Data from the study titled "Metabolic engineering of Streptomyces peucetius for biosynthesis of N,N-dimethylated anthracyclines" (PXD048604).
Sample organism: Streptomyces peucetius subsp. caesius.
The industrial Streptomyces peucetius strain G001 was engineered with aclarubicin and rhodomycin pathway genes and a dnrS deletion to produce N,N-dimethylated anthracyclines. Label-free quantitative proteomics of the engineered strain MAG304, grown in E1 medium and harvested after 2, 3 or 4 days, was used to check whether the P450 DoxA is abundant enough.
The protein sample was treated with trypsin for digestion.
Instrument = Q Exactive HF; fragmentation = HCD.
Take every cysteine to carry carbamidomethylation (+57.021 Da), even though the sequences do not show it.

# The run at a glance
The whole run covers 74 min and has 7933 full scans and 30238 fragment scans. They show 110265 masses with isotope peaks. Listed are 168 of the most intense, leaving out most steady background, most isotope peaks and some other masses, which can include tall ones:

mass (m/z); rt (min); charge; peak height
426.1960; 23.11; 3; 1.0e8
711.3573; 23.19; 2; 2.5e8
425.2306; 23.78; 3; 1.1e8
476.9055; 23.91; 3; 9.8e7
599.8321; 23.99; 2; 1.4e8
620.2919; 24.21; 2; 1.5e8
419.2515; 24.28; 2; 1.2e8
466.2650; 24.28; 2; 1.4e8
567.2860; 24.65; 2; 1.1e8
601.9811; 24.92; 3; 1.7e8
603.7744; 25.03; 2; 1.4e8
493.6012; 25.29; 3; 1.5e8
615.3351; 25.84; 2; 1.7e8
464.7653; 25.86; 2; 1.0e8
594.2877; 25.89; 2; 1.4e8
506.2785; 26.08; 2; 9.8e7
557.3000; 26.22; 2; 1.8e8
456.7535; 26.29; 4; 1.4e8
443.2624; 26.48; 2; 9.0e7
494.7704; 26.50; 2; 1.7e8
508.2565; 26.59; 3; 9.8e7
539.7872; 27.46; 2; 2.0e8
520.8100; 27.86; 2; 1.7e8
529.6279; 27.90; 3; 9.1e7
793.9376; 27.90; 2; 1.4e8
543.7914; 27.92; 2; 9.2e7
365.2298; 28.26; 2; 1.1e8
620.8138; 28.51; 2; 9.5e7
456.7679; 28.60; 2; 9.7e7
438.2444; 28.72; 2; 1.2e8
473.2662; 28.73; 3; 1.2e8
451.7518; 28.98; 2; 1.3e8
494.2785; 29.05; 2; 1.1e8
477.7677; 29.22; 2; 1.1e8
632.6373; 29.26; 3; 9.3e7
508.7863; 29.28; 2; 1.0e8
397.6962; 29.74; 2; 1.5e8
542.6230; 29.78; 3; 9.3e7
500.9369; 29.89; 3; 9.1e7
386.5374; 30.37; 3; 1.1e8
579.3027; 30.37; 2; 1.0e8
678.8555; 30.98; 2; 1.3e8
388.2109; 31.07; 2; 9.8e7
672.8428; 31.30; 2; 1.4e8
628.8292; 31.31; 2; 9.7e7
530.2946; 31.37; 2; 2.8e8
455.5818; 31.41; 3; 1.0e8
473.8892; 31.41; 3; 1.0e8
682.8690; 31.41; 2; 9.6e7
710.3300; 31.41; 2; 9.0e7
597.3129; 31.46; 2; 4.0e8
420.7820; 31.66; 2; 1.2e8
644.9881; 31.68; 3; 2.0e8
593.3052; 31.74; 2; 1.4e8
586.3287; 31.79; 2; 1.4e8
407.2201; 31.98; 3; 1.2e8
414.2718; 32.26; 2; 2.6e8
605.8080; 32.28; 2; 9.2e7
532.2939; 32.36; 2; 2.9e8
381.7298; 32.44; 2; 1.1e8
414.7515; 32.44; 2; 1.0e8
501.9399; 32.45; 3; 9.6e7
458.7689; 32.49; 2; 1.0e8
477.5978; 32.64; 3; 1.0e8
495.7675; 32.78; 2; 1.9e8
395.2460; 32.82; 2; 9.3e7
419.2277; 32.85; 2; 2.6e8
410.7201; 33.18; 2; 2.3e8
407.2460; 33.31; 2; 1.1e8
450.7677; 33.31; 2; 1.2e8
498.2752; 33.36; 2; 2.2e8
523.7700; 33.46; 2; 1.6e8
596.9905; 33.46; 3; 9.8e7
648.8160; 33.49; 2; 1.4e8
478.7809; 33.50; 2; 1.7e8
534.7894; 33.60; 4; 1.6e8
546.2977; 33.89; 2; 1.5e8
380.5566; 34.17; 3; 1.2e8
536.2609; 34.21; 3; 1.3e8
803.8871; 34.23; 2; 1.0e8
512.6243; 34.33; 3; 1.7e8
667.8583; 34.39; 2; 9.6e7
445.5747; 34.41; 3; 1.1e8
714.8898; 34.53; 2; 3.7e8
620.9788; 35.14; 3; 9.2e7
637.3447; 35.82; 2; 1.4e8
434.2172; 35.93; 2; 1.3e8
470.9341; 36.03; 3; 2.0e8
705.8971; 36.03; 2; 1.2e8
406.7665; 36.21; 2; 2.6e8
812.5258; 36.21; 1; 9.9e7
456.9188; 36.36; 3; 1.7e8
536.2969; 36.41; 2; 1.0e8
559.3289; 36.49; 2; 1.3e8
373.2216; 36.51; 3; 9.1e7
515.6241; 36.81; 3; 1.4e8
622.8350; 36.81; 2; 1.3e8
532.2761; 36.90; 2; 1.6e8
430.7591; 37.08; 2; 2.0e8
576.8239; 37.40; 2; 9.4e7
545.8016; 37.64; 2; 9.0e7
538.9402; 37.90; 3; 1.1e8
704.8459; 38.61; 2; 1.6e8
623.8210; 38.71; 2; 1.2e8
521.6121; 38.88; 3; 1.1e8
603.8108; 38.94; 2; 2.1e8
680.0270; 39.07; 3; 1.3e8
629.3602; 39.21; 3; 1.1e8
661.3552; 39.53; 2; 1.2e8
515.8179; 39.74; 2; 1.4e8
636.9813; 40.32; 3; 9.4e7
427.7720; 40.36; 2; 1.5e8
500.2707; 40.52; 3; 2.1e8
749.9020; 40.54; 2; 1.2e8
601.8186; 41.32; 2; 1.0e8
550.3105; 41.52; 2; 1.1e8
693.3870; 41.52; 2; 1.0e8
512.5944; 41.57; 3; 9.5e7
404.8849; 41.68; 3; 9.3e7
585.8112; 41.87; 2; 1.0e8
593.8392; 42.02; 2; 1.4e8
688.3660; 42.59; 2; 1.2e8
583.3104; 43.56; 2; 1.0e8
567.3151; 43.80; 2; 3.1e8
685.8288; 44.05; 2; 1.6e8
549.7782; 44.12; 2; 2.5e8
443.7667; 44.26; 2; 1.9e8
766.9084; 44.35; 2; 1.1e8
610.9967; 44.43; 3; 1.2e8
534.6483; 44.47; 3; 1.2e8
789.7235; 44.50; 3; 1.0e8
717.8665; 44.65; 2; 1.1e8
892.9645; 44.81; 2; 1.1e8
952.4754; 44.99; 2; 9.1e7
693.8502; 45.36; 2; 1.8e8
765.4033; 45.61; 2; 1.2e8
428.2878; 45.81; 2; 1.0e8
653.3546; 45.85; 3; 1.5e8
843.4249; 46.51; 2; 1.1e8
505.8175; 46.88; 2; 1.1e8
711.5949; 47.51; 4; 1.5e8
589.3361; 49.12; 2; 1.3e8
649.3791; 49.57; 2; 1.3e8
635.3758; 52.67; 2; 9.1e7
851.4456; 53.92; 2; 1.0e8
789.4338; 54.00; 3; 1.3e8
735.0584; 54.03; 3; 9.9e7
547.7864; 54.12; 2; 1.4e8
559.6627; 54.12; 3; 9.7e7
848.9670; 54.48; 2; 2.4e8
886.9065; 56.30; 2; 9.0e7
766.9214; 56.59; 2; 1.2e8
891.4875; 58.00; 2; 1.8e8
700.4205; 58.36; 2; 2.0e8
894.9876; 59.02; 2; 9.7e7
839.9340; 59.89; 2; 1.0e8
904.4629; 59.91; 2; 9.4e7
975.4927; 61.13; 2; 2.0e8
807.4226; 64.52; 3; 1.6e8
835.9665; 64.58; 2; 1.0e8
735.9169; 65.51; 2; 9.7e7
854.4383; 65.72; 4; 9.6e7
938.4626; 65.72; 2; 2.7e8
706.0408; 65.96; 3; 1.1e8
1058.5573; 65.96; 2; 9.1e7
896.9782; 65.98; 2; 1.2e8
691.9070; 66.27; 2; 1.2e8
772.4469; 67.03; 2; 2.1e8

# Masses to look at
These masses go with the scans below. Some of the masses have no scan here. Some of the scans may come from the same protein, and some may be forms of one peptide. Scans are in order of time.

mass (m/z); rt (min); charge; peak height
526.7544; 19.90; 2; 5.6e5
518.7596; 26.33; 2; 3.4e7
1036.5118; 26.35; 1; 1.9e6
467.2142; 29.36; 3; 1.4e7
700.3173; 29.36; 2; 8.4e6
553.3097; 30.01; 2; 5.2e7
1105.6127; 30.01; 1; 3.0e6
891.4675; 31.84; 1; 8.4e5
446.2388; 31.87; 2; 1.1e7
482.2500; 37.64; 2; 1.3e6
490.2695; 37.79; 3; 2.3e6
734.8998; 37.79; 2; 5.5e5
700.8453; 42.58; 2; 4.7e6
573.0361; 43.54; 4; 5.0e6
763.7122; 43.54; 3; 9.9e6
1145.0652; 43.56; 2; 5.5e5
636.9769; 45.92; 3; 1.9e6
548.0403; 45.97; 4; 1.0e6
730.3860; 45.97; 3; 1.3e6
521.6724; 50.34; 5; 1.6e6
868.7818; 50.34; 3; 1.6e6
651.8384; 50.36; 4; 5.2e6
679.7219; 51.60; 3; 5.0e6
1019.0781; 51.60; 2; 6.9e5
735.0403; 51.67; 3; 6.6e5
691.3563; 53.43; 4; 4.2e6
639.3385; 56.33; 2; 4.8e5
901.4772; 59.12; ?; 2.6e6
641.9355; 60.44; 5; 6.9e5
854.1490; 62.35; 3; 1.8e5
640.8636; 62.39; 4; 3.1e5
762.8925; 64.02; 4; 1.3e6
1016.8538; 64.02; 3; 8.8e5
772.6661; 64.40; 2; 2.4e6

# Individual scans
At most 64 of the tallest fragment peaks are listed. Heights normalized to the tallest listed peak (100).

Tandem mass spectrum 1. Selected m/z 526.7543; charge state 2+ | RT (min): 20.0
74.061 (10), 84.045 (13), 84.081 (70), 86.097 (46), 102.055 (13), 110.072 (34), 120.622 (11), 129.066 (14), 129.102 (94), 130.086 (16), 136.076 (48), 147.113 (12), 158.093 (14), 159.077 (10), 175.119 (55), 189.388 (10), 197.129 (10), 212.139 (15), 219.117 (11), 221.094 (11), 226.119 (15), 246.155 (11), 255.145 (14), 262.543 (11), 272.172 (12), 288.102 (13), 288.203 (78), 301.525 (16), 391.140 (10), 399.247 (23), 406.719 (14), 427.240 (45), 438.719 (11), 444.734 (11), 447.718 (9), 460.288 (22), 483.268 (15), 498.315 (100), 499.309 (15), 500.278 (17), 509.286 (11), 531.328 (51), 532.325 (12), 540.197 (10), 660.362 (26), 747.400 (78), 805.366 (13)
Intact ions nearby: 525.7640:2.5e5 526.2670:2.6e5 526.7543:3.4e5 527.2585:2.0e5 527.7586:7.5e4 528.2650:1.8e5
Top hit: ASM(+15.99)SEATLAR - 90%
Peak annotations: 747.400 is y7, 175.119 is y1, 531.328 is y5, 86.097 is Imm-L/I, 660.362 is y6, 460.288 is y4, 158.093 is y1-NH3, 102.055 is Imm-E, 84.045 is Imm-E-H2O, 288.102 is b3-H2O, 246.155 is y2, 438.719 is y8-H2O++, 74.061 is Imm-T, 159.077 is b2, 447.718 is y8++

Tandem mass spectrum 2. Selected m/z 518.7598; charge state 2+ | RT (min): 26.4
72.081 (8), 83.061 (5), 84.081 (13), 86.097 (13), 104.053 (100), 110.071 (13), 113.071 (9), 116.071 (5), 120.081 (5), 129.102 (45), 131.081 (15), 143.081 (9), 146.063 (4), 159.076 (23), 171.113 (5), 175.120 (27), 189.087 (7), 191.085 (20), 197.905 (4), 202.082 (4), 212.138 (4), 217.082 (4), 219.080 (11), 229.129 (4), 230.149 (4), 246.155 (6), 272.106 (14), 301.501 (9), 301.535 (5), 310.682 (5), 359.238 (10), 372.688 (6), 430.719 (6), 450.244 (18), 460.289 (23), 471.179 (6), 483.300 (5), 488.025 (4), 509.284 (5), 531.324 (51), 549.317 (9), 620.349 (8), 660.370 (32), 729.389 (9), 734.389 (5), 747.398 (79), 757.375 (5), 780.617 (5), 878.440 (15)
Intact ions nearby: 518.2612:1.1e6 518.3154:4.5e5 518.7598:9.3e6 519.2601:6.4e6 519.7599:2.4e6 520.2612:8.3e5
Relative to scan 1, this peptide measures about 15.99 Da lighter. Shared peaks include scan 1's b2, y1, y2, y4, y5, y6 and y7.
Top hit: ASMSEATLAR - 99%
Peak annotations: 104.053 is Imm-M, 747.398 is y7, 531.324 is y5, 660.370 is y6, 175.120 is y1, 460.289 is y4, 159.076 is b2, 191.085 is int SM-CO, 131.081 is a2, 878.440 is y8, 272.106 is b3-H2O, 86.097 is Imm-L/I, 219.080 is int SM, 359.238 is y3, 729.389 is y7-H2O, 189.087 is int SE-CO, 246.155 is y2, 430.719 is y8-H2O++, 229.129 is y2-NH3, 217.082 is int SE

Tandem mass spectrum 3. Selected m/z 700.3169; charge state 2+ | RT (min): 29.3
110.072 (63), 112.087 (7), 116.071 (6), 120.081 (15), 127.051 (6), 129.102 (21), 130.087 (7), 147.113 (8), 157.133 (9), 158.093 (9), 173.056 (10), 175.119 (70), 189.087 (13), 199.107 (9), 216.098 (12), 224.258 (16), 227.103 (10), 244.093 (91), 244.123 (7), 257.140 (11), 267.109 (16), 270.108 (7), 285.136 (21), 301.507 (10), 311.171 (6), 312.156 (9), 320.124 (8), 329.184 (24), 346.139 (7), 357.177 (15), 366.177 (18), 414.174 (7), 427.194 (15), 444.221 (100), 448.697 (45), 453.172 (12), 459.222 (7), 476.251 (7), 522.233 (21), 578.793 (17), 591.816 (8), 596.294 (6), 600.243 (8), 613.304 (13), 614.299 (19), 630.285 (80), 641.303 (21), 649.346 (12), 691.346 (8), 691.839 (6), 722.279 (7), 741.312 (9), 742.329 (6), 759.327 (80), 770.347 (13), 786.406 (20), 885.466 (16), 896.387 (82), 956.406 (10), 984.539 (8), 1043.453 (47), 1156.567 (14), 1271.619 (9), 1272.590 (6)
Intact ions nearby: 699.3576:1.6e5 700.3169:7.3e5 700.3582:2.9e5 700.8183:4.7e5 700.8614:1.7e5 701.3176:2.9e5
Top hit: GDALFHEGEPGDR - 99%
Peak annotations: 444.221 is y4, 244.093 is b3, 896.387 is y8, 630.285 is y6, 759.327 is y7, 175.119 is y1, 110.072 is Imm-H, 1043.453 is y9, 448.697 is y8++, 329.184 is a4, 285.136 is int FH, 641.303 is b6, 522.233 is y9++, 267.109 is int HE, 427.194 is y4-NH3, 120.081 is Imm-F, 357.177 is b4, 770.347 is b7, 453.172 is int HEGE, 216.098 is a3, 257.140 is int FH-CO, 227.103 is int EP, 956.406 is b9, 173.056 is b2, 158.093 is y1-NH3, 741.312 is y7-H2O, 199.107 is int EP-CO, 414.174 is int FHE, 112.087 is Imm-R-NH3, 270.108 is int PGD

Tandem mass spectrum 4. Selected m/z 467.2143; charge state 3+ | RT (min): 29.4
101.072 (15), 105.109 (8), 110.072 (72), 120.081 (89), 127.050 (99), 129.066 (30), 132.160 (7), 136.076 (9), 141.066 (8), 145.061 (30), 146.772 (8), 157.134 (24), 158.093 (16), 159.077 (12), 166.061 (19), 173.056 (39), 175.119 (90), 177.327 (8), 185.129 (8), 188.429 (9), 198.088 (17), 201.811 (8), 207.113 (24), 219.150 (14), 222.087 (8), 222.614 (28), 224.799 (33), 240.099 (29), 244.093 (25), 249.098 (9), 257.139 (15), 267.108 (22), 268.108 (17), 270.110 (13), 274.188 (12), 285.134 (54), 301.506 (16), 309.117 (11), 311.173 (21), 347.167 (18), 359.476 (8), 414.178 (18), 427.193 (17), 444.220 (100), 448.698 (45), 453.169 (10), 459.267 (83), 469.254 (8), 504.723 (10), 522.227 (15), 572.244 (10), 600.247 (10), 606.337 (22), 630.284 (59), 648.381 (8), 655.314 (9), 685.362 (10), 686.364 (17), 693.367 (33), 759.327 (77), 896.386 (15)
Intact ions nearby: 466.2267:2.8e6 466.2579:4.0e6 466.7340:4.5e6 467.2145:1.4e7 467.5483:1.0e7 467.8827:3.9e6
The same neutral mass as scan 3, at another charge and at about the same time. The peaks in common include scan 3's b3, y1, y4, y6, y7, y8, y8++ and y9++.
Top hit: GDALFHEGEPGDR - 99%
Peak annotations: 444.220 is y4, 175.119 is y1, 120.081 is Imm-F, 759.327 is y7, 110.072 is Imm-H, 630.284 is y6, 285.134 is int FH, 448.698 is y8++, 173.056 is b2, 145.061 is a2, 222.614 is y4++, 244.093 is b3, 157.134 is int AL-CO, 267.108 is int HE, 414.178 is int FHE, 347.167 is y3, 427.193 is y4-NH3, 158.093 is y1-NH3, 522.227 is y9++, 896.386 is y8, 257.139 is int FH-CO, 270.110 is int PGD, 453.169 is int HEGE, 249.098 is int HE-H2O, 185.129 is int AL, 469.254 is int ALFH

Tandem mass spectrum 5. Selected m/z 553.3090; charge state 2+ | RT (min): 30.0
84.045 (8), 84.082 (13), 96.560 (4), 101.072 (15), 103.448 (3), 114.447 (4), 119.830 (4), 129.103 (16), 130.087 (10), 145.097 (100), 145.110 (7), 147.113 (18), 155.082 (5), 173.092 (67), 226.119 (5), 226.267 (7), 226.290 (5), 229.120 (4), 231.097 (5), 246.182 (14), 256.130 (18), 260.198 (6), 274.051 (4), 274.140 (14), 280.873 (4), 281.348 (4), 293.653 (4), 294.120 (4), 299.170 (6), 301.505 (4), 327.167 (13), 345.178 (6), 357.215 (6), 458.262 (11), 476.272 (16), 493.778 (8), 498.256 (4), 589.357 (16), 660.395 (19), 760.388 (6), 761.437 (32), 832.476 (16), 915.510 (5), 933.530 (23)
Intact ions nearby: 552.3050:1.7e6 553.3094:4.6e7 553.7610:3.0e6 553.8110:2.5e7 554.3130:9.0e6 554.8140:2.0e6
Top hit: TATATALTEVK - 99%
Peak annotations: 145.097 is a2, 173.092 is b2, 761.437 is y7, 933.530 is y9, 660.395 is y6, 147.113 is y1, 256.130 is b3-H2O, 129.103 is y1-H2O, 832.476 is y8, 476.272 is y4, 589.357 is y5, 246.182 is y2, 274.140 is b3, 327.167 is b4-H2O, 84.082 is Imm-K-NH3, 458.262 is y4-H2O, 130.087 is y1-NH3, 493.778 is y10-H2O++, 84.045 is Imm-E-H2O, 357.215 is y3-H2O, 345.178 is b4, 155.082 is b2-H2O, 231.097 is int TE, 915.510 is y9-H2O, 229.120 is int EV

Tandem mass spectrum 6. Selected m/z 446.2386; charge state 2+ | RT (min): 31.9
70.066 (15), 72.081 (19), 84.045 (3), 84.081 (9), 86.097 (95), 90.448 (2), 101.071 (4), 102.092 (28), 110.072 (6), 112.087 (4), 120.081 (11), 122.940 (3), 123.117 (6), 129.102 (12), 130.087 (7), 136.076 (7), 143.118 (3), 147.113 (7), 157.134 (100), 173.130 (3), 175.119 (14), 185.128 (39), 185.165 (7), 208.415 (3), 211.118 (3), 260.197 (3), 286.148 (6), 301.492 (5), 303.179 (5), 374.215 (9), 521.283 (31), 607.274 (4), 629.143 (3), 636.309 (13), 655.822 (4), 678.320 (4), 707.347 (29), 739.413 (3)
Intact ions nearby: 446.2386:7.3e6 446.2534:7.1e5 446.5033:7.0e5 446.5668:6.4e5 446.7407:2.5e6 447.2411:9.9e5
Top hit: ALADFAQR - 99%
Peak annotations: 157.134 is a2, 86.097 is Imm-L/I, 185.128 is b2, 521.283 is y4, 707.347 is y6, 175.119 is y1, 636.309 is y5, 120.081 is Imm-F, 374.215 is y3, 286.148 is y2-NH3, 303.179 is y2, 112.087 is Imm-R-NH3, 101.071 is Imm-Q, 84.045 is Imm-Q-NH3

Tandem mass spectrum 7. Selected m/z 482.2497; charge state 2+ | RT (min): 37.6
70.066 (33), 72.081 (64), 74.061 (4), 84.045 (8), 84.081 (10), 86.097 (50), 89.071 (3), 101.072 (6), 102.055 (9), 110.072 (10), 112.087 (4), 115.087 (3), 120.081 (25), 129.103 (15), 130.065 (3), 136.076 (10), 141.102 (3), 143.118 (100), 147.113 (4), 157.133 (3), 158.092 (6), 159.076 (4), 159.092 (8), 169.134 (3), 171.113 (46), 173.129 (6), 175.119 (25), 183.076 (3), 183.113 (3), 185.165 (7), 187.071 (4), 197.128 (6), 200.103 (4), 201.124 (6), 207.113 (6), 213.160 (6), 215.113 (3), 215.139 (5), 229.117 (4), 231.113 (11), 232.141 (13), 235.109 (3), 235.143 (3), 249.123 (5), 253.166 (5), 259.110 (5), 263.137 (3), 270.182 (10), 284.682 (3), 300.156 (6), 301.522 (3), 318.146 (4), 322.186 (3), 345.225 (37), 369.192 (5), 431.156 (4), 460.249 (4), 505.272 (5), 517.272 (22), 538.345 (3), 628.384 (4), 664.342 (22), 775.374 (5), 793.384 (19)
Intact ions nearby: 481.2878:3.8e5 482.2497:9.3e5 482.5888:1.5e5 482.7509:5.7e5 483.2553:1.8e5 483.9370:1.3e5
Top hit: AVEFGDIGR - 99%
Peak annotations: 143.118 is a2, 72.081 is Imm-V, 86.097 is Imm-L/I, 171.113 is b2, 345.225 is y3, 175.119 is y1, 120.081 is Imm-F, 664.342 is y6, 517.272 is y5, 793.384 is y7, 232.141 is y2, 102.055 is Imm-E, 84.045 is Imm-E-H2O, 158.092 is y1-NH3, 201.124 is int VE-CO, 300.156 is b3, 775.374 is y7-H2O, 229.117 is int VE, 460.249 is y4, 112.087 is Imm-R-NH3, 215.113 is y2-NH3

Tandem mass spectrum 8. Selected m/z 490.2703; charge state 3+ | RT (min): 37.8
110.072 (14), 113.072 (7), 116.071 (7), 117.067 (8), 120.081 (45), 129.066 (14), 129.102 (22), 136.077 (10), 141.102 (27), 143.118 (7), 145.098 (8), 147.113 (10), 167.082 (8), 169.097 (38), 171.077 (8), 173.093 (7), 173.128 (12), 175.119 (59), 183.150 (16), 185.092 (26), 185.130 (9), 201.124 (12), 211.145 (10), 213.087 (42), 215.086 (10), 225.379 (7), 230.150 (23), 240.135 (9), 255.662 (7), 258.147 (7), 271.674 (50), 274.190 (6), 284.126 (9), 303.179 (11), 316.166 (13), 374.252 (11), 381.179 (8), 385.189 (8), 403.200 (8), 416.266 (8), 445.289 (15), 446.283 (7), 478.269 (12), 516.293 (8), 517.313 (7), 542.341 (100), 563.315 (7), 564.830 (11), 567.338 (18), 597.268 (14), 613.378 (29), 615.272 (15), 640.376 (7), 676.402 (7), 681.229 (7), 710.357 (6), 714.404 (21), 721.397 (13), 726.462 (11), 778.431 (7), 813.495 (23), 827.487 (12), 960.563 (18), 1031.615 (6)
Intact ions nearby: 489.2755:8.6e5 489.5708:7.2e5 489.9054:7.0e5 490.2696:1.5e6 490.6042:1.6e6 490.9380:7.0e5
Top hit: GAPDPAFSLAPAAKR - 99%
Peak annotations: 542.341 is y5, 175.119 is y1, 271.674 is y5++, 120.081 is Imm-F, 613.378 is y6, 813.495 is y8, 960.563 is y9, 445.289 is y4, 129.066 is b2, 316.166 is int PAF, 564.830 is y11++, 726.462 is y7, 374.252 is y3, 240.135 is int APA, 284.126 is int APD, 381.179 is int APDP, 403.200 is int PAFS

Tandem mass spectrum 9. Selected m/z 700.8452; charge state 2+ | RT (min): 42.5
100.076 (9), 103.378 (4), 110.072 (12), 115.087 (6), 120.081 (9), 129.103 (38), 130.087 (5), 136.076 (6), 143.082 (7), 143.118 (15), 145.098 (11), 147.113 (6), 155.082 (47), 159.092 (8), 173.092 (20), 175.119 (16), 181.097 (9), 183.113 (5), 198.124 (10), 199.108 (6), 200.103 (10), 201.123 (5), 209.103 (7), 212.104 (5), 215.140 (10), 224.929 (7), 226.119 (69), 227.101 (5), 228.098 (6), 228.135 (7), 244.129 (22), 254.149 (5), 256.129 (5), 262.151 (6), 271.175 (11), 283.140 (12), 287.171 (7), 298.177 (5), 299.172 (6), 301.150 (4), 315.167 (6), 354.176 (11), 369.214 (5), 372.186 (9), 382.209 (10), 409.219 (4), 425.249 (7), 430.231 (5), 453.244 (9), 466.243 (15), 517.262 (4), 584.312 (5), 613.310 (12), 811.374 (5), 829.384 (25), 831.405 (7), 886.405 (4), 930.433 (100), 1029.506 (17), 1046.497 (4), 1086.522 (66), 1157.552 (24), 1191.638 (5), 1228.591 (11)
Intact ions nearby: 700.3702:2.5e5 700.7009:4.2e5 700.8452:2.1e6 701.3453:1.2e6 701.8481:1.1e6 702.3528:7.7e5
Top hit: ATAAGVTESFGFSR - 99%
Peak annotations: 930.433 is y8, 226.119 is b3-H2O, 1086.522 is y10, 155.082 is b2-H2O, 829.384 is y7, 1157.552 is y11, 244.129 is b3, 173.092 is b2, 1029.506 is y9, 175.119 is y1, 466.243 is y4, 613.310 is y5, 354.176 is b5-H2O, 145.098 is a2, 1228.591 is y12, 200.103 is int AAG, 120.081 is Imm-F, 372.186 is b5, 453.244 is b6-H2O, 143.082 is int AA, 287.171 is a4, 228.135 is int AGV, 315.167 is b4, 115.087 is int AA-CO, 299.172 is int AAGV, 262.151 is y2, 201.123 is int VT, 811.374 is y7-H2O, 183.113 is int VT-H2O, 409.219 is y3, 301.150 is int TAAG

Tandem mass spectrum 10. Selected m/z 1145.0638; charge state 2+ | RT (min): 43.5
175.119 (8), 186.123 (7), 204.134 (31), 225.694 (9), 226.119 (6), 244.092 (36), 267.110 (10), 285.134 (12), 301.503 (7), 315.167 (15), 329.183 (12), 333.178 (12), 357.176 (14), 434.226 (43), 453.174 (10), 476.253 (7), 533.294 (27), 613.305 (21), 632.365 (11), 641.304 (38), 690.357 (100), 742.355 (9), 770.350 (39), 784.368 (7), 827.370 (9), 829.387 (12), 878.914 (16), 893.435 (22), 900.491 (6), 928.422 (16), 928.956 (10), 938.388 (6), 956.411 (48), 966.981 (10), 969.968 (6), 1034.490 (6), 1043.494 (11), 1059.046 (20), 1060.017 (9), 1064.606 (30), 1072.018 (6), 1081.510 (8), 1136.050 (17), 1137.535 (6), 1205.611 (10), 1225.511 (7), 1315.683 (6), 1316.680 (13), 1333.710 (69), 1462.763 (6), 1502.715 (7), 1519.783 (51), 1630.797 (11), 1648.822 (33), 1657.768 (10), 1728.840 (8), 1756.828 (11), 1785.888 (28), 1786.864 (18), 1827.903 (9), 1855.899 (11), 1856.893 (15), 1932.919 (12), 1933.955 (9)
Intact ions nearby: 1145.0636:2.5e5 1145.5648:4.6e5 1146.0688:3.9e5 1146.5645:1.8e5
Relative to scan 4, this peptide measures about 889.49 Da heavier. The peaks in common include that scan's b3. Shifted by that mass: that scan's y1 to 1064.606 (y9 here), y4 to 1333.710 (y12 here), y6 to 1519.783 (y14 here), y7 to 1648.822 (y15 here), y8 to 1785.888 (y16 here).
Top hit: GDALFHEGEPGDRLYVVTEGK - 99%
Peak annotations: 1333.710 is y12, 1519.783 is y14, 956.411 is b9, 434.226 is y4, 770.350 is b7, 641.304 is b6, 244.092 is b3, 1648.822 is y15, 204.134 is y2, 1064.606 is y9, 1785.888 is y16, 533.294 is y5, 893.435 is y16++, 1059.046 is y19++, 1136.050 is precursor-H2O++, 878.914 is b16++, 928.422 is a9, 315.167 is y3-H2O, 1856.893 is b17 13C, 357.176 is b4, 1316.680 is y12-NH3, 329.183 is a4, 285.134 is int FH, 829.387 is b15++, 1932.919 is y17, 333.178 is y3, 1855.899 is b17, 1043.494 is b19++, 632.365 is y6, 1756.828 is b16, 1630.797 is y15-H2O, 1657.768 is b15, 966.981 is y17++, 453.174 is int HEGE, 267.110 is int HE, 1827.903 is a17, 742.355 is a7, 827.370 is b8, 1728.840 is a16, 186.123 is y2-H2O, 1225.511 is b12, 969.968 is b18-H2O++, 938.388 is b9-H2O, 1315.683 is y12-H2O, 1034.490 is b19-H2O++, 1462.763 is y13, 1072.018 is b20++

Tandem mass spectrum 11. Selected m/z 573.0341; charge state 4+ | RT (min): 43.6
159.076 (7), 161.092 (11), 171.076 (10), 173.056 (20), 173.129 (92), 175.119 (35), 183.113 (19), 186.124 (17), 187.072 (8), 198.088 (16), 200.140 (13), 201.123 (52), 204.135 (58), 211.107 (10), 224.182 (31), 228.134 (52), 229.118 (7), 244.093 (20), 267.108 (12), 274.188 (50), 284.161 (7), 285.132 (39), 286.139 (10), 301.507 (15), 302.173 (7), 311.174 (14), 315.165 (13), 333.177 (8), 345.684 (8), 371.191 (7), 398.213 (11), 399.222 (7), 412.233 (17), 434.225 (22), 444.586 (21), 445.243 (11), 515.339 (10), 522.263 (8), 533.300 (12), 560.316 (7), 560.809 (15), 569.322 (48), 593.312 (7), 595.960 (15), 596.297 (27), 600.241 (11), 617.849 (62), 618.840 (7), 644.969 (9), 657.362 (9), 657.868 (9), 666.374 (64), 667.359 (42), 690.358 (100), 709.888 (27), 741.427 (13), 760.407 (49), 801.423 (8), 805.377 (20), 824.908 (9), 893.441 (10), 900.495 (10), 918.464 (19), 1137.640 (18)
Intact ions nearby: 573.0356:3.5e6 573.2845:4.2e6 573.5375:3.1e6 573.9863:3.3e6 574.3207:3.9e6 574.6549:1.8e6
Same neutral mass as scan 10, in a different charge state and at about the same time. Shared peaks include scan 10's b3, y2, y3, y4 and y16++.
Top hit: GDALFHEGEPGDRLYVVTEGK - 99%
Peak annotations: 204.135 is y2, 667.359 is y12++, 596.297 is y16+++ 13C, 434.225 is y4, 244.093 is b3, 173.056 is b2, 186.124 is y2-H2O, 595.960 is y16+++, 315.165 is y3-H2O, 398.213 is y7++, 445.243 is y12+++, 893.441 is y16++, 824.908 is y15++, 333.177 is y3, 618.840 is y11++

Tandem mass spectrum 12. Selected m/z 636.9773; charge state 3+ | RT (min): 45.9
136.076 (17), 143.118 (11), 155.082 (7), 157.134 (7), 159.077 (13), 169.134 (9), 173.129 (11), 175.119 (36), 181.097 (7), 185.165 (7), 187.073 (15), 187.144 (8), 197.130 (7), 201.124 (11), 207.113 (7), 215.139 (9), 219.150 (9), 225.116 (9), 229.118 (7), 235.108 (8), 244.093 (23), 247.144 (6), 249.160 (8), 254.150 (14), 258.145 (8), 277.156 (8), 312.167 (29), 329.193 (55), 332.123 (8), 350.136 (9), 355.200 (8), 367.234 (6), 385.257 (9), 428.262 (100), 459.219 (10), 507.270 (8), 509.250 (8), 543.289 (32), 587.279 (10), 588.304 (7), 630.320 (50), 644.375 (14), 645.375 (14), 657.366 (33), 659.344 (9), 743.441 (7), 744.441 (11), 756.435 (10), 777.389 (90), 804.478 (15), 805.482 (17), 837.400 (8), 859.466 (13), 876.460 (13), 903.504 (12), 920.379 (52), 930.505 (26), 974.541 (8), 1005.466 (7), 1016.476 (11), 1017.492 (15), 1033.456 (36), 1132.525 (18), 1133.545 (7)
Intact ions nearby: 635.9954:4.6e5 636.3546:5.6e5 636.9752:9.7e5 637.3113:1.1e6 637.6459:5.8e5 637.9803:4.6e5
Top hit: KTNDQMSDLVFSDVPGR - 99%
Peak annotations: 428.262 is y4, 777.389 is y7, 329.193 is y3, 920.379 is b8, 630.320 is y6, 175.119 is y1, 1033.456 is b9, 543.289 is y5, 312.167 is y3-NH3, 244.093 is int DQ, 1132.525 is b10, 254.150 is int VPG, 876.460 is y8, 201.124 is int DL-CO, 459.219 is b4, 587.279 is b5, 169.134 is int VP-CO, 350.136 is int FSD, 219.150 is int VF-CO, 332.123 is int FSD-H2O, 235.108 is int FS, 155.082 is int PG, 207.113 is int FS-CO, 229.118 is int DL, 197.130 is int VP, 1005.466 is a9, 247.144 is int VF

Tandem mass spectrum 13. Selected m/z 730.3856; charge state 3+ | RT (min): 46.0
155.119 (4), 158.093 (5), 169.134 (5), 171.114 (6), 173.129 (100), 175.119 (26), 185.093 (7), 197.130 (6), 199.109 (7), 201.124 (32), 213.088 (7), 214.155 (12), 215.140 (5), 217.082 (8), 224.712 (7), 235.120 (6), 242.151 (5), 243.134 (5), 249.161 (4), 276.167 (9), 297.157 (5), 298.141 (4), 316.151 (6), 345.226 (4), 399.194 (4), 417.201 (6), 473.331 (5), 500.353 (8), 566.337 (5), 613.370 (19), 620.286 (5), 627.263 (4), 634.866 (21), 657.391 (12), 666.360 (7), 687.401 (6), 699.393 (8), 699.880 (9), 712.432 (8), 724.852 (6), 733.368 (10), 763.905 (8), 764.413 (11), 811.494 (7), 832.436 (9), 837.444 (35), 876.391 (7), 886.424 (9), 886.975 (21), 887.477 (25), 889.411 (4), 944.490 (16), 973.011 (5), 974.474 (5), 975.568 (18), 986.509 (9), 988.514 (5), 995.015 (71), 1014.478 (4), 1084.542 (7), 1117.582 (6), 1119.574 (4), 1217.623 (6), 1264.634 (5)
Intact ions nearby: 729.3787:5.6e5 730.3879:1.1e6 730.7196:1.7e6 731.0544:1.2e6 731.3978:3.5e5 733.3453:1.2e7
Top hit: TVTDVFEEHRPVLTGVAYR - 99%
Peak annotations: 173.129 is a2, 995.015 is y17++, 837.444 is y14++, 201.124 is b2, 175.119 is y1, 887.477 is y15++ 13C, 886.975 is y15++, 634.866 is y11++, 975.568 is y9, 944.490 is y16++, 764.413 is y13++ 13C, 832.436 is b15-H2O++, 986.509 is y17-NH3++, 763.905 is y13++, 699.393 is y12++, 217.082 is int TD, 666.360 is y6, 316.151 is int VTD, 417.201 is b4, 171.114 is int VA, 197.130 is int PV, 169.134 is int PV-CO, 566.337 is y10++, 158.093 is y1-NH3, 215.140 is int LT, 298.141 is int VTD-H2O

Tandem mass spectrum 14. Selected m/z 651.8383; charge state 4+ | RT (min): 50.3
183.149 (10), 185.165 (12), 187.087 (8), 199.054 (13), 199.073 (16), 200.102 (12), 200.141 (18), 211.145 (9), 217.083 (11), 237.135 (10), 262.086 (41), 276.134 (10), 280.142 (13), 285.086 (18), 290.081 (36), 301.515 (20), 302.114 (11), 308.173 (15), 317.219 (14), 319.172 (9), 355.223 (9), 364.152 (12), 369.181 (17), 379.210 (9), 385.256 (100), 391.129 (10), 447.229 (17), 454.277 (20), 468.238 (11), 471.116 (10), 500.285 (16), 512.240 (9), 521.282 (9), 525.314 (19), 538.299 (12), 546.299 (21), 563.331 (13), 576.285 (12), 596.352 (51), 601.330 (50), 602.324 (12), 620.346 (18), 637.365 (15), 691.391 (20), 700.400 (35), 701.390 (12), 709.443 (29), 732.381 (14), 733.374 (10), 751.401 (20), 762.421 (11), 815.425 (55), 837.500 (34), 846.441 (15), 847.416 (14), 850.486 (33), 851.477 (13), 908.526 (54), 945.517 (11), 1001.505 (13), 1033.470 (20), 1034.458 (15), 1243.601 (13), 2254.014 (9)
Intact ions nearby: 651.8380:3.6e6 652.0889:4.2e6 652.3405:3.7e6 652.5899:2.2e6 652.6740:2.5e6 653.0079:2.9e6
Top hit: CETDFVAKGDKFQAVAGALAAHVAK - 90%
Peak annotations: 815.425 is y24+++, 908.526 is y10, 596.352 is y6, 262.086 is a2, 290.081 is b2, 700.400 is y21+++, 837.500 is y9, 709.443 is y7, 454.277 is y4, 525.314 is y5, 200.141 is y2-H2O, 308.173 is int AHV, 317.219 is y3, 280.142 is int AAH, 364.152 is int TDF, 200.102 is int AGA, 391.129 is b3, 355.223 is y7++, 379.210 is int AAHV

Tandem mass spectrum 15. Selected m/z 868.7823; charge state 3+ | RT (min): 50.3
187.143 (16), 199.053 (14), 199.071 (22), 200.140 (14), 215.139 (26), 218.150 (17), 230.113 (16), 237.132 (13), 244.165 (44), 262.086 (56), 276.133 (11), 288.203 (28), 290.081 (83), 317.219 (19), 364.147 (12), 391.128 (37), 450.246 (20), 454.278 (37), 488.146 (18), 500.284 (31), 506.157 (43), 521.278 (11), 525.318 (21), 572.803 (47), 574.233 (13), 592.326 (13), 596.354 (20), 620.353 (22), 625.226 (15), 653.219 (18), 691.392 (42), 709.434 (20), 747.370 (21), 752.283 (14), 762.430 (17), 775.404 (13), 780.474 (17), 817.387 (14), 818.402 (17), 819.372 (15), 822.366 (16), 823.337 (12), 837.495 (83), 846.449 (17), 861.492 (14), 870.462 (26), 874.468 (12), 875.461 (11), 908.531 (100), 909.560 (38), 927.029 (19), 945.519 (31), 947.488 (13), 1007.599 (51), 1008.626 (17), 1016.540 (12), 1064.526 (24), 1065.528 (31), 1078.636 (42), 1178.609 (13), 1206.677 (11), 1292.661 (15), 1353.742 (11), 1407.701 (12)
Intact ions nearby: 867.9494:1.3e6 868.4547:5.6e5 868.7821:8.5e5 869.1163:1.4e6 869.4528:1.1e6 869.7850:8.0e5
The same neutral mass as scan 14, in a different charge state and at about the same time. Recurring here: scan 14's b3, y3, y4, y5, y6, y7, y9 and y10.
Top hit: CETDFVAKGDKFQAVAGALAAHVAK - 99%
Peak annotations: 908.531 is y10, 837.495 is y9, 290.081 is b2, 262.086 is a2, 1007.599 is y11, 506.157 is b4, 1078.636 is y12, 454.278 is y4, 391.128 is b3, 525.318 is y5, 596.354 is y6, 709.434 is y7, 927.029 is y19++, 317.219 is y3, 653.219 is b5, 488.146 is b4-H2O, 218.150 is y2, 780.474 is y8, 625.226 is a5, 752.283 is b6, 200.140 is y2-H2O, 237.132 is int HV, 823.337 is b7, 276.133 is int FQ

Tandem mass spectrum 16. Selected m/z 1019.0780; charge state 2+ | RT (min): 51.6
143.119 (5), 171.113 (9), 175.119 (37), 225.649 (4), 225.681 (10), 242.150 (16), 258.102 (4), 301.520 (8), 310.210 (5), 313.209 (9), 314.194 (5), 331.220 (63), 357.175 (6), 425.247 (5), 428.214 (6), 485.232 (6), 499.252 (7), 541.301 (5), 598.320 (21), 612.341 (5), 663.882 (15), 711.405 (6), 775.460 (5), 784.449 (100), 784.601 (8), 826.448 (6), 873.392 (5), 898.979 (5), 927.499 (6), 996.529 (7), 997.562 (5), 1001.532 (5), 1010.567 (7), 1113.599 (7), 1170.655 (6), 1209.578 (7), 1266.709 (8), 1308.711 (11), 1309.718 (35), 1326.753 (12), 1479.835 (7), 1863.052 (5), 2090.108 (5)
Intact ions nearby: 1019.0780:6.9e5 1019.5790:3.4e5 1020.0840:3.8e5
Top hit: VAALDAGLPVSVTGVQIDRR - 90%
Peak annotations: 784.449 is y15++, 331.220 is y2, 175.119 is y1, 1309.718 is y12-NH3, 598.320 is b7, 242.150 is b3, 663.882 is y12++, 1326.753 is y12, 171.113 is b2, 313.209 is y2-H2O, 1113.599 is y10-NH3, 1479.835 is y14-NH3, 1010.567 is precursor-NH3++, 927.499 is y8-NH3, 357.175 is int QID, 826.448 is y7-NH3, 711.405 is b8, 1863.052 is b19, 314.194 is y2-NH3, 143.119 is a2, 541.301 is b6

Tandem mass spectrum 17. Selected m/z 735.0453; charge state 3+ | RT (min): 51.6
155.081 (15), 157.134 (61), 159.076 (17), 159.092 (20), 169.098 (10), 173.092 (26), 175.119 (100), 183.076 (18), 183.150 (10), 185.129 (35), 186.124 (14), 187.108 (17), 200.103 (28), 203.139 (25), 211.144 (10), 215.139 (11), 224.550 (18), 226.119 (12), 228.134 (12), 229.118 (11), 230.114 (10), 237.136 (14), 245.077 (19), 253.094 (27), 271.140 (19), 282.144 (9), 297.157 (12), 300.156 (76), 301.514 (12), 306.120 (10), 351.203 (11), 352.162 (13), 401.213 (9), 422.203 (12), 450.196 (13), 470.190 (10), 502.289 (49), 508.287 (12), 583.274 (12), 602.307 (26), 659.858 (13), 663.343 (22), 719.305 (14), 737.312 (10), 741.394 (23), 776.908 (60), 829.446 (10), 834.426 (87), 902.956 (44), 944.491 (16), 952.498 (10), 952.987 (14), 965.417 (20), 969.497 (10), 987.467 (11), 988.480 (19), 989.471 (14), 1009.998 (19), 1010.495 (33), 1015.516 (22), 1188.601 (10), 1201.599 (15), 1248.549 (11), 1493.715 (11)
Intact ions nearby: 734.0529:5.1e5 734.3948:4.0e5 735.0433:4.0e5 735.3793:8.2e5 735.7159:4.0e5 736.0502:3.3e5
Top hit: AIDVHDAYLSDLARPIYDR - 99%
Peak annotations: 175.119 is y1, 834.426 is y14++, 300.156 is b3, 157.134 is a2, 776.908 is y13++, 502.289 is y8++, 902.956 is y15++, 185.129 is b2, 1010.495 is y17++ 13C, 253.094 is int HD, 741.394 is y12++, 663.343 is y5, 1009.998 is y17++, 237.136 is int VH, 352.162 is int DVH, 659.858 is y11++, 229.118 is int ID, 183.150 is int PI-CO, 952.498 is y16++, 1188.601 is y10-NH3, 211.144 is int PI, 282.144 is b3-H2O

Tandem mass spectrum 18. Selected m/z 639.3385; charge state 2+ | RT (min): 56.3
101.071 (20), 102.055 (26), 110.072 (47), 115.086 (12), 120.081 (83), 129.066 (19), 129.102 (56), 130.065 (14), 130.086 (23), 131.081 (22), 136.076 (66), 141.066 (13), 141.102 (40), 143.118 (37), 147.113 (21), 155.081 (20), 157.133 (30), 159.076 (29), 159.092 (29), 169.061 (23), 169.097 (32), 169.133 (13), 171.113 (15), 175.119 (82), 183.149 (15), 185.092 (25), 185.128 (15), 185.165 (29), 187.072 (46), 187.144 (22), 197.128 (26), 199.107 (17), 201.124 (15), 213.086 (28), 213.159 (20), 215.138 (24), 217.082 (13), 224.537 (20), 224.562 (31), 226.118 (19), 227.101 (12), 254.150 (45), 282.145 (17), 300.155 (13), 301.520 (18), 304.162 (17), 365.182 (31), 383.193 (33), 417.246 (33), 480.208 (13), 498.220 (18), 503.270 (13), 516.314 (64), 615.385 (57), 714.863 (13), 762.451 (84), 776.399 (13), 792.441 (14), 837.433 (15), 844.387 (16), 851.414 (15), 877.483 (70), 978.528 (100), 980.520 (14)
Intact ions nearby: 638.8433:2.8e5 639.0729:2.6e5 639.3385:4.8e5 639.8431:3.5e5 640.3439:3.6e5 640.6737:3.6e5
Top hit: EGITDFVVLER - 90%
Peak annotations: 978.528 is y8, 762.451 is y6, 120.081 is Imm-F, 175.119 is y1, 877.483 is y7, 516.314 is y4, 615.385 is y5, 187.072 is b2, 143.118 is int GI-CO, 383.193 is b4-H2O, 417.246 is y3, 185.165 is int VL-CO, 159.076 is a2, 197.128 is int IT-H2O, 102.055 is a1, 215.138 is int IT, 169.061 is b2-H2O, 187.144 is int IT-CO, 213.159 is int VL, 498.220 is b5-H2O, 304.162 is y2, 282.145 is b3-H2O, 171.113 is int GI, 217.082 is int TD, 300.155 is b3

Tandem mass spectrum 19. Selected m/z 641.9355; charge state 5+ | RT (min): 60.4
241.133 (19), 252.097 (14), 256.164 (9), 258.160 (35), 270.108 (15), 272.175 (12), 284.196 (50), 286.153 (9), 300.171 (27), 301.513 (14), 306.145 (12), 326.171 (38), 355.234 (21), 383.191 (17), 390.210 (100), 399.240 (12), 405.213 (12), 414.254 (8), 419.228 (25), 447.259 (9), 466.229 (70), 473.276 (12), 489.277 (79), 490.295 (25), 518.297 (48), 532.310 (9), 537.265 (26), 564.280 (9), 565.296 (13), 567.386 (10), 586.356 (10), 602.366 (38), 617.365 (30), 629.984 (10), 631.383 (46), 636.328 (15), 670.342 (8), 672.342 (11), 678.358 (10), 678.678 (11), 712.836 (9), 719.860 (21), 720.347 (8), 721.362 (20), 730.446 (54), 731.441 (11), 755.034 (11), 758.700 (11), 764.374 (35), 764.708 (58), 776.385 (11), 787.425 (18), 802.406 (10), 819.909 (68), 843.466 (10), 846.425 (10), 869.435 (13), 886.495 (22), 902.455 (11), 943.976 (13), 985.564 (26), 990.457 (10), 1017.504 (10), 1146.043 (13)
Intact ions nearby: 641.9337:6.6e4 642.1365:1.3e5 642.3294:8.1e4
Top hit: RFGVQSEEGIHVVHDLTQEELAQLVGASR at M+1 - 55%
Peak annotations: 390.210 is y4, 489.277 is y5, 764.708 is b20+++ 13C, 602.366 is y6, 764.374 is b20+++, 721.362 is b19+++, 1146.043 is b20++, 943.976 is b17-H2O++, 902.455 is b16++, 990.457 is b9, 286.153 is b5-NH3++, 564.280 is b15+++, 670.342 is b12++

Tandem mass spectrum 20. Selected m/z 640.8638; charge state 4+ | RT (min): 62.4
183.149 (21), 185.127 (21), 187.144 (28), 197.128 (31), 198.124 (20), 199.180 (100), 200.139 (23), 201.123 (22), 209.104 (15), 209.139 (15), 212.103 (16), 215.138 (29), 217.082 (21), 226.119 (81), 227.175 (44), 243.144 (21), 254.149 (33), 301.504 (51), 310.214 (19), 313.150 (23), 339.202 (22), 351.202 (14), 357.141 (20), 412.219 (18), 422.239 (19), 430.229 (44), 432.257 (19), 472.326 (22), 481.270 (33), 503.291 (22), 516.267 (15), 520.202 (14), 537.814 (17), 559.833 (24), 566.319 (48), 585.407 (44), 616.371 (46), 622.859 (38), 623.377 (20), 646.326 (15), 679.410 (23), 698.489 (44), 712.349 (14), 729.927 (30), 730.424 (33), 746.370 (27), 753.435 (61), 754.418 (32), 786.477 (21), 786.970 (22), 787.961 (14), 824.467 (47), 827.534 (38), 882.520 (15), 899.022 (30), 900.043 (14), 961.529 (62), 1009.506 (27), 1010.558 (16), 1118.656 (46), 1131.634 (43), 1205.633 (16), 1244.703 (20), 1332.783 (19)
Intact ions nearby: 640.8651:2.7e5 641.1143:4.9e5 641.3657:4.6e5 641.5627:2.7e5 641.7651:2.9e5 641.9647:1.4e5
Top hit: LLTDGTYPQLTLLGIHAHLASGLR - 99%
Peak annotations: 199.180 is a2, 226.119 is int PQ, 961.529 is y9, 753.435 is y7, 566.319 is y11++, 824.467 is y8, 616.371 is y6, 227.175 is b2, 1131.634 is y11, 622.859 is y12++, 481.270 is y9++, 730.424 is y14++ 13C, 197.128 is int LT-H2O, 729.927 is y14++, 899.022 is y17++, 215.138 is int LT, 187.144 is int LT-CO, 746.370 is b7-H2O, 679.410 is y13++, 339.202 is int PQL, 503.291 is y5, 217.082 is int TD, 185.127 is int LA, 786.477 is y15++, 243.144 is y5-H2O++, 1244.703 is y12, 198.124 is int PQ-CO, 310.214 is b3-H2O, 432.257 is y4, 537.814 is y10++, 209.104 is int HA

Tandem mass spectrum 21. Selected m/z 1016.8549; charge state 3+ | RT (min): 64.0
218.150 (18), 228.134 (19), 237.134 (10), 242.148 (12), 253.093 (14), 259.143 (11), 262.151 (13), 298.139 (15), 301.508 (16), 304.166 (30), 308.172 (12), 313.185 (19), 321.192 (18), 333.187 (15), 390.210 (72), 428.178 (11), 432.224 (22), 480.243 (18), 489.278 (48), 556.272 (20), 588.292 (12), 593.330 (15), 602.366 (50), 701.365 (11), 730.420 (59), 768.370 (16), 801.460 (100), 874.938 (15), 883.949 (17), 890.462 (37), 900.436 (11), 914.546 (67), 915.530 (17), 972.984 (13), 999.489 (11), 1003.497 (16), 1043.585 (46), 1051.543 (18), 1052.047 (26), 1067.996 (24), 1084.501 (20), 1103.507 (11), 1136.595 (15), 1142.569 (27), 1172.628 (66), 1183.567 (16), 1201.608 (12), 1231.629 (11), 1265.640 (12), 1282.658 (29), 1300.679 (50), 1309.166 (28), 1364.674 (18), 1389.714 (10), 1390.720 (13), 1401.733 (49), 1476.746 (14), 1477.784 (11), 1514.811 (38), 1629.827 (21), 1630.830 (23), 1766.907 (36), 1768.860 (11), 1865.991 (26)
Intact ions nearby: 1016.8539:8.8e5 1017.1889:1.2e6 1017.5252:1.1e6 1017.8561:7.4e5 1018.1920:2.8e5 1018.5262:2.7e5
Top hit: FGVQSEEGIHVVHDLTQEELAQLVGASR - 99%
Peak annotations: 801.460 is y8, 390.210 is y4, 914.546 is y9, 1172.628 is y11, 730.420 is y7, 1300.679 is y12, 602.366 is y6, 1401.733 is y13, 489.278 is y5, 1043.585 is y10, 1514.811 is y14, 1766.907 is y16, 304.166 is b3, 1282.658 is b12, 1309.166 is y24++, 1052.047 is y19++ 13C, 1865.991 is y17, 1067.996 is b19++, 1630.830 is y15 13C, 432.224 is b4, 1629.827 is y15, 1084.501 is b10, 228.134 is int VQ, 313.185 is int LAQ, 1364.674 is y25-NH3++, 1051.543 is y19++, 883.949 is y16++, 1003.497 is b18++, 1183.567 is b11, 874.938 is b16++, 1136.595 is y21++, 333.187 is y3, 253.093 is int HD, 262.151 is y2, 1265.640 is y23++, 308.172 is int GIH, 242.148 is int QL, 701.365 is y13++, 237.134 is int HV

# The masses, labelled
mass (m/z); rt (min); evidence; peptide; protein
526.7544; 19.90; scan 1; ASM(+15.99)SEATLAR; Crp/Fnr family transcriptional regulator (A0ABY6I947)
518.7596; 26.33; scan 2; ASMSEATLAR; Crp/Fnr family transcriptional regulator (A0ABY6I947)
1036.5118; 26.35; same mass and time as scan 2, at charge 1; ASMSEATLAR; Crp/Fnr family transcriptional regulator (A0ABY6I947)
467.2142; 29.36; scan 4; GDALFHEGEPGDR; Crp/Fnr family transcriptional regulator (A0ABY6I947)
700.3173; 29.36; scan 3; GDALFHEGEPGDR; Crp/Fnr family transcriptional regulator (A0ABY6I947)
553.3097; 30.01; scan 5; TATATALTEVK; Crp/Fnr family transcriptional regulator (A0ABY6I947)
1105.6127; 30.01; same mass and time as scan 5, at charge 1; TATATALTEVK; Crp/Fnr family transcriptional regulator (A0ABY6I947)
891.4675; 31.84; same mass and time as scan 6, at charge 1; ALADFAQR; Crp/Fnr family transcriptional regulator (A0ABY6I947)
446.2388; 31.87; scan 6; ALADFAQR; Crp/Fnr family transcriptional regulator (A0ABY6I947)
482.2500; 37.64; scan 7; AVEFGDIGR; -
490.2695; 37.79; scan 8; GAPDPAFSLAPAAKR; -
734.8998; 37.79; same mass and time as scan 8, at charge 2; GAPDPAFSLAPAAKR; -
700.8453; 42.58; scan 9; ATAAGVTESFGFSR; -
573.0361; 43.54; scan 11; GDALFHEGEPGDRLYVVTEGK; Crp/Fnr family transcriptional regulator (A0ABY6I947)
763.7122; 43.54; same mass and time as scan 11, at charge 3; GDALFHEGEPGDRLYVVTEGK; Crp/Fnr family transcriptional regulator (A0ABY6I947)
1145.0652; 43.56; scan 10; GDALFHEGEPGDRLYVVTEGK; Crp/Fnr family transcriptional regulator (A0ABY6I947)
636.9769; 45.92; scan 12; KTNDQMSDLVFSDVPGR; Crp/Fnr family transcriptional regulator (A0ABY6I947)
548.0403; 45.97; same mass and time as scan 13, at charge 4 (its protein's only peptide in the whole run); TVTDVFEEHRPVLTGVAYR; RNA polymerase sigma-70 factor (A0ABY6I1N3) (rests on one peptide)
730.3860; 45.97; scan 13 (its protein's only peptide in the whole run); TVTDVFEEHRPVLTGVAYR; RNA polymerase sigma-70 factor (A0ABY6I1N3) (rests on one peptide)
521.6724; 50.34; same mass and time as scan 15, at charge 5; CETDFVAKGDKFQAVAGALAAHVAK; -
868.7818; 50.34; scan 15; CETDFVAKGDKFQAVAGALAAHVAK; -
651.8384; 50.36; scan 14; CETDFVAKGDKFQAVAGALAAHVAK; -
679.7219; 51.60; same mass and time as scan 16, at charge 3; VAALDAGLPVSVTGVQIDRR; -
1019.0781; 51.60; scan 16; VAALDAGLPVSVTGVQIDRR; -
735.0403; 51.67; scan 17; AIDVHDAYLSDLARPIYDR; -
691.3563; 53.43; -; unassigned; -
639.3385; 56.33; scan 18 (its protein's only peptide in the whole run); EGITDFVVLER; NAD(P)/FAD-dependent oxidoreductase (A0ABY6I6H6) (rests on one peptide)
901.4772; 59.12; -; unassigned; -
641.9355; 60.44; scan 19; RFGVQSEEGIHVVHDLTQEELAQLVGASR at M+1 (uncertain); Crp/Fnr family transcriptional regulator (A0ABY6I947), if the peptide is right
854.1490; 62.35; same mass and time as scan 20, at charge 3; LLTDGTYPQLTLLGIHAHLASGLR; -
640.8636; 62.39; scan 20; LLTDGTYPQLTLLGIHAHLASGLR; -
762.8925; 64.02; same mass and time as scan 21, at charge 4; FGVQSEEGIHVVHDLTQEELAQLVGASR; Crp/Fnr family transcriptional regulator (A0ABY6I947)
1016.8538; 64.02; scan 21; FGVQSEEGIHVVHDLTQEELAQLVGASR; Crp/Fnr family transcriptional regulator (A0ABY6I947)
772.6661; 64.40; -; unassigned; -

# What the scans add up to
- Scans 1, 2, 3, 4, 5, 6, 10, 11, 12 and 21: 7 peptides of Crp/Fnr family transcriptional regulator (OGH68_20050, A0ABY6I947). These scans cover residues 24-54, 90-100, 133-149, 161-188 and 194-201 of its 224 residues. Scan 19 may belong here too.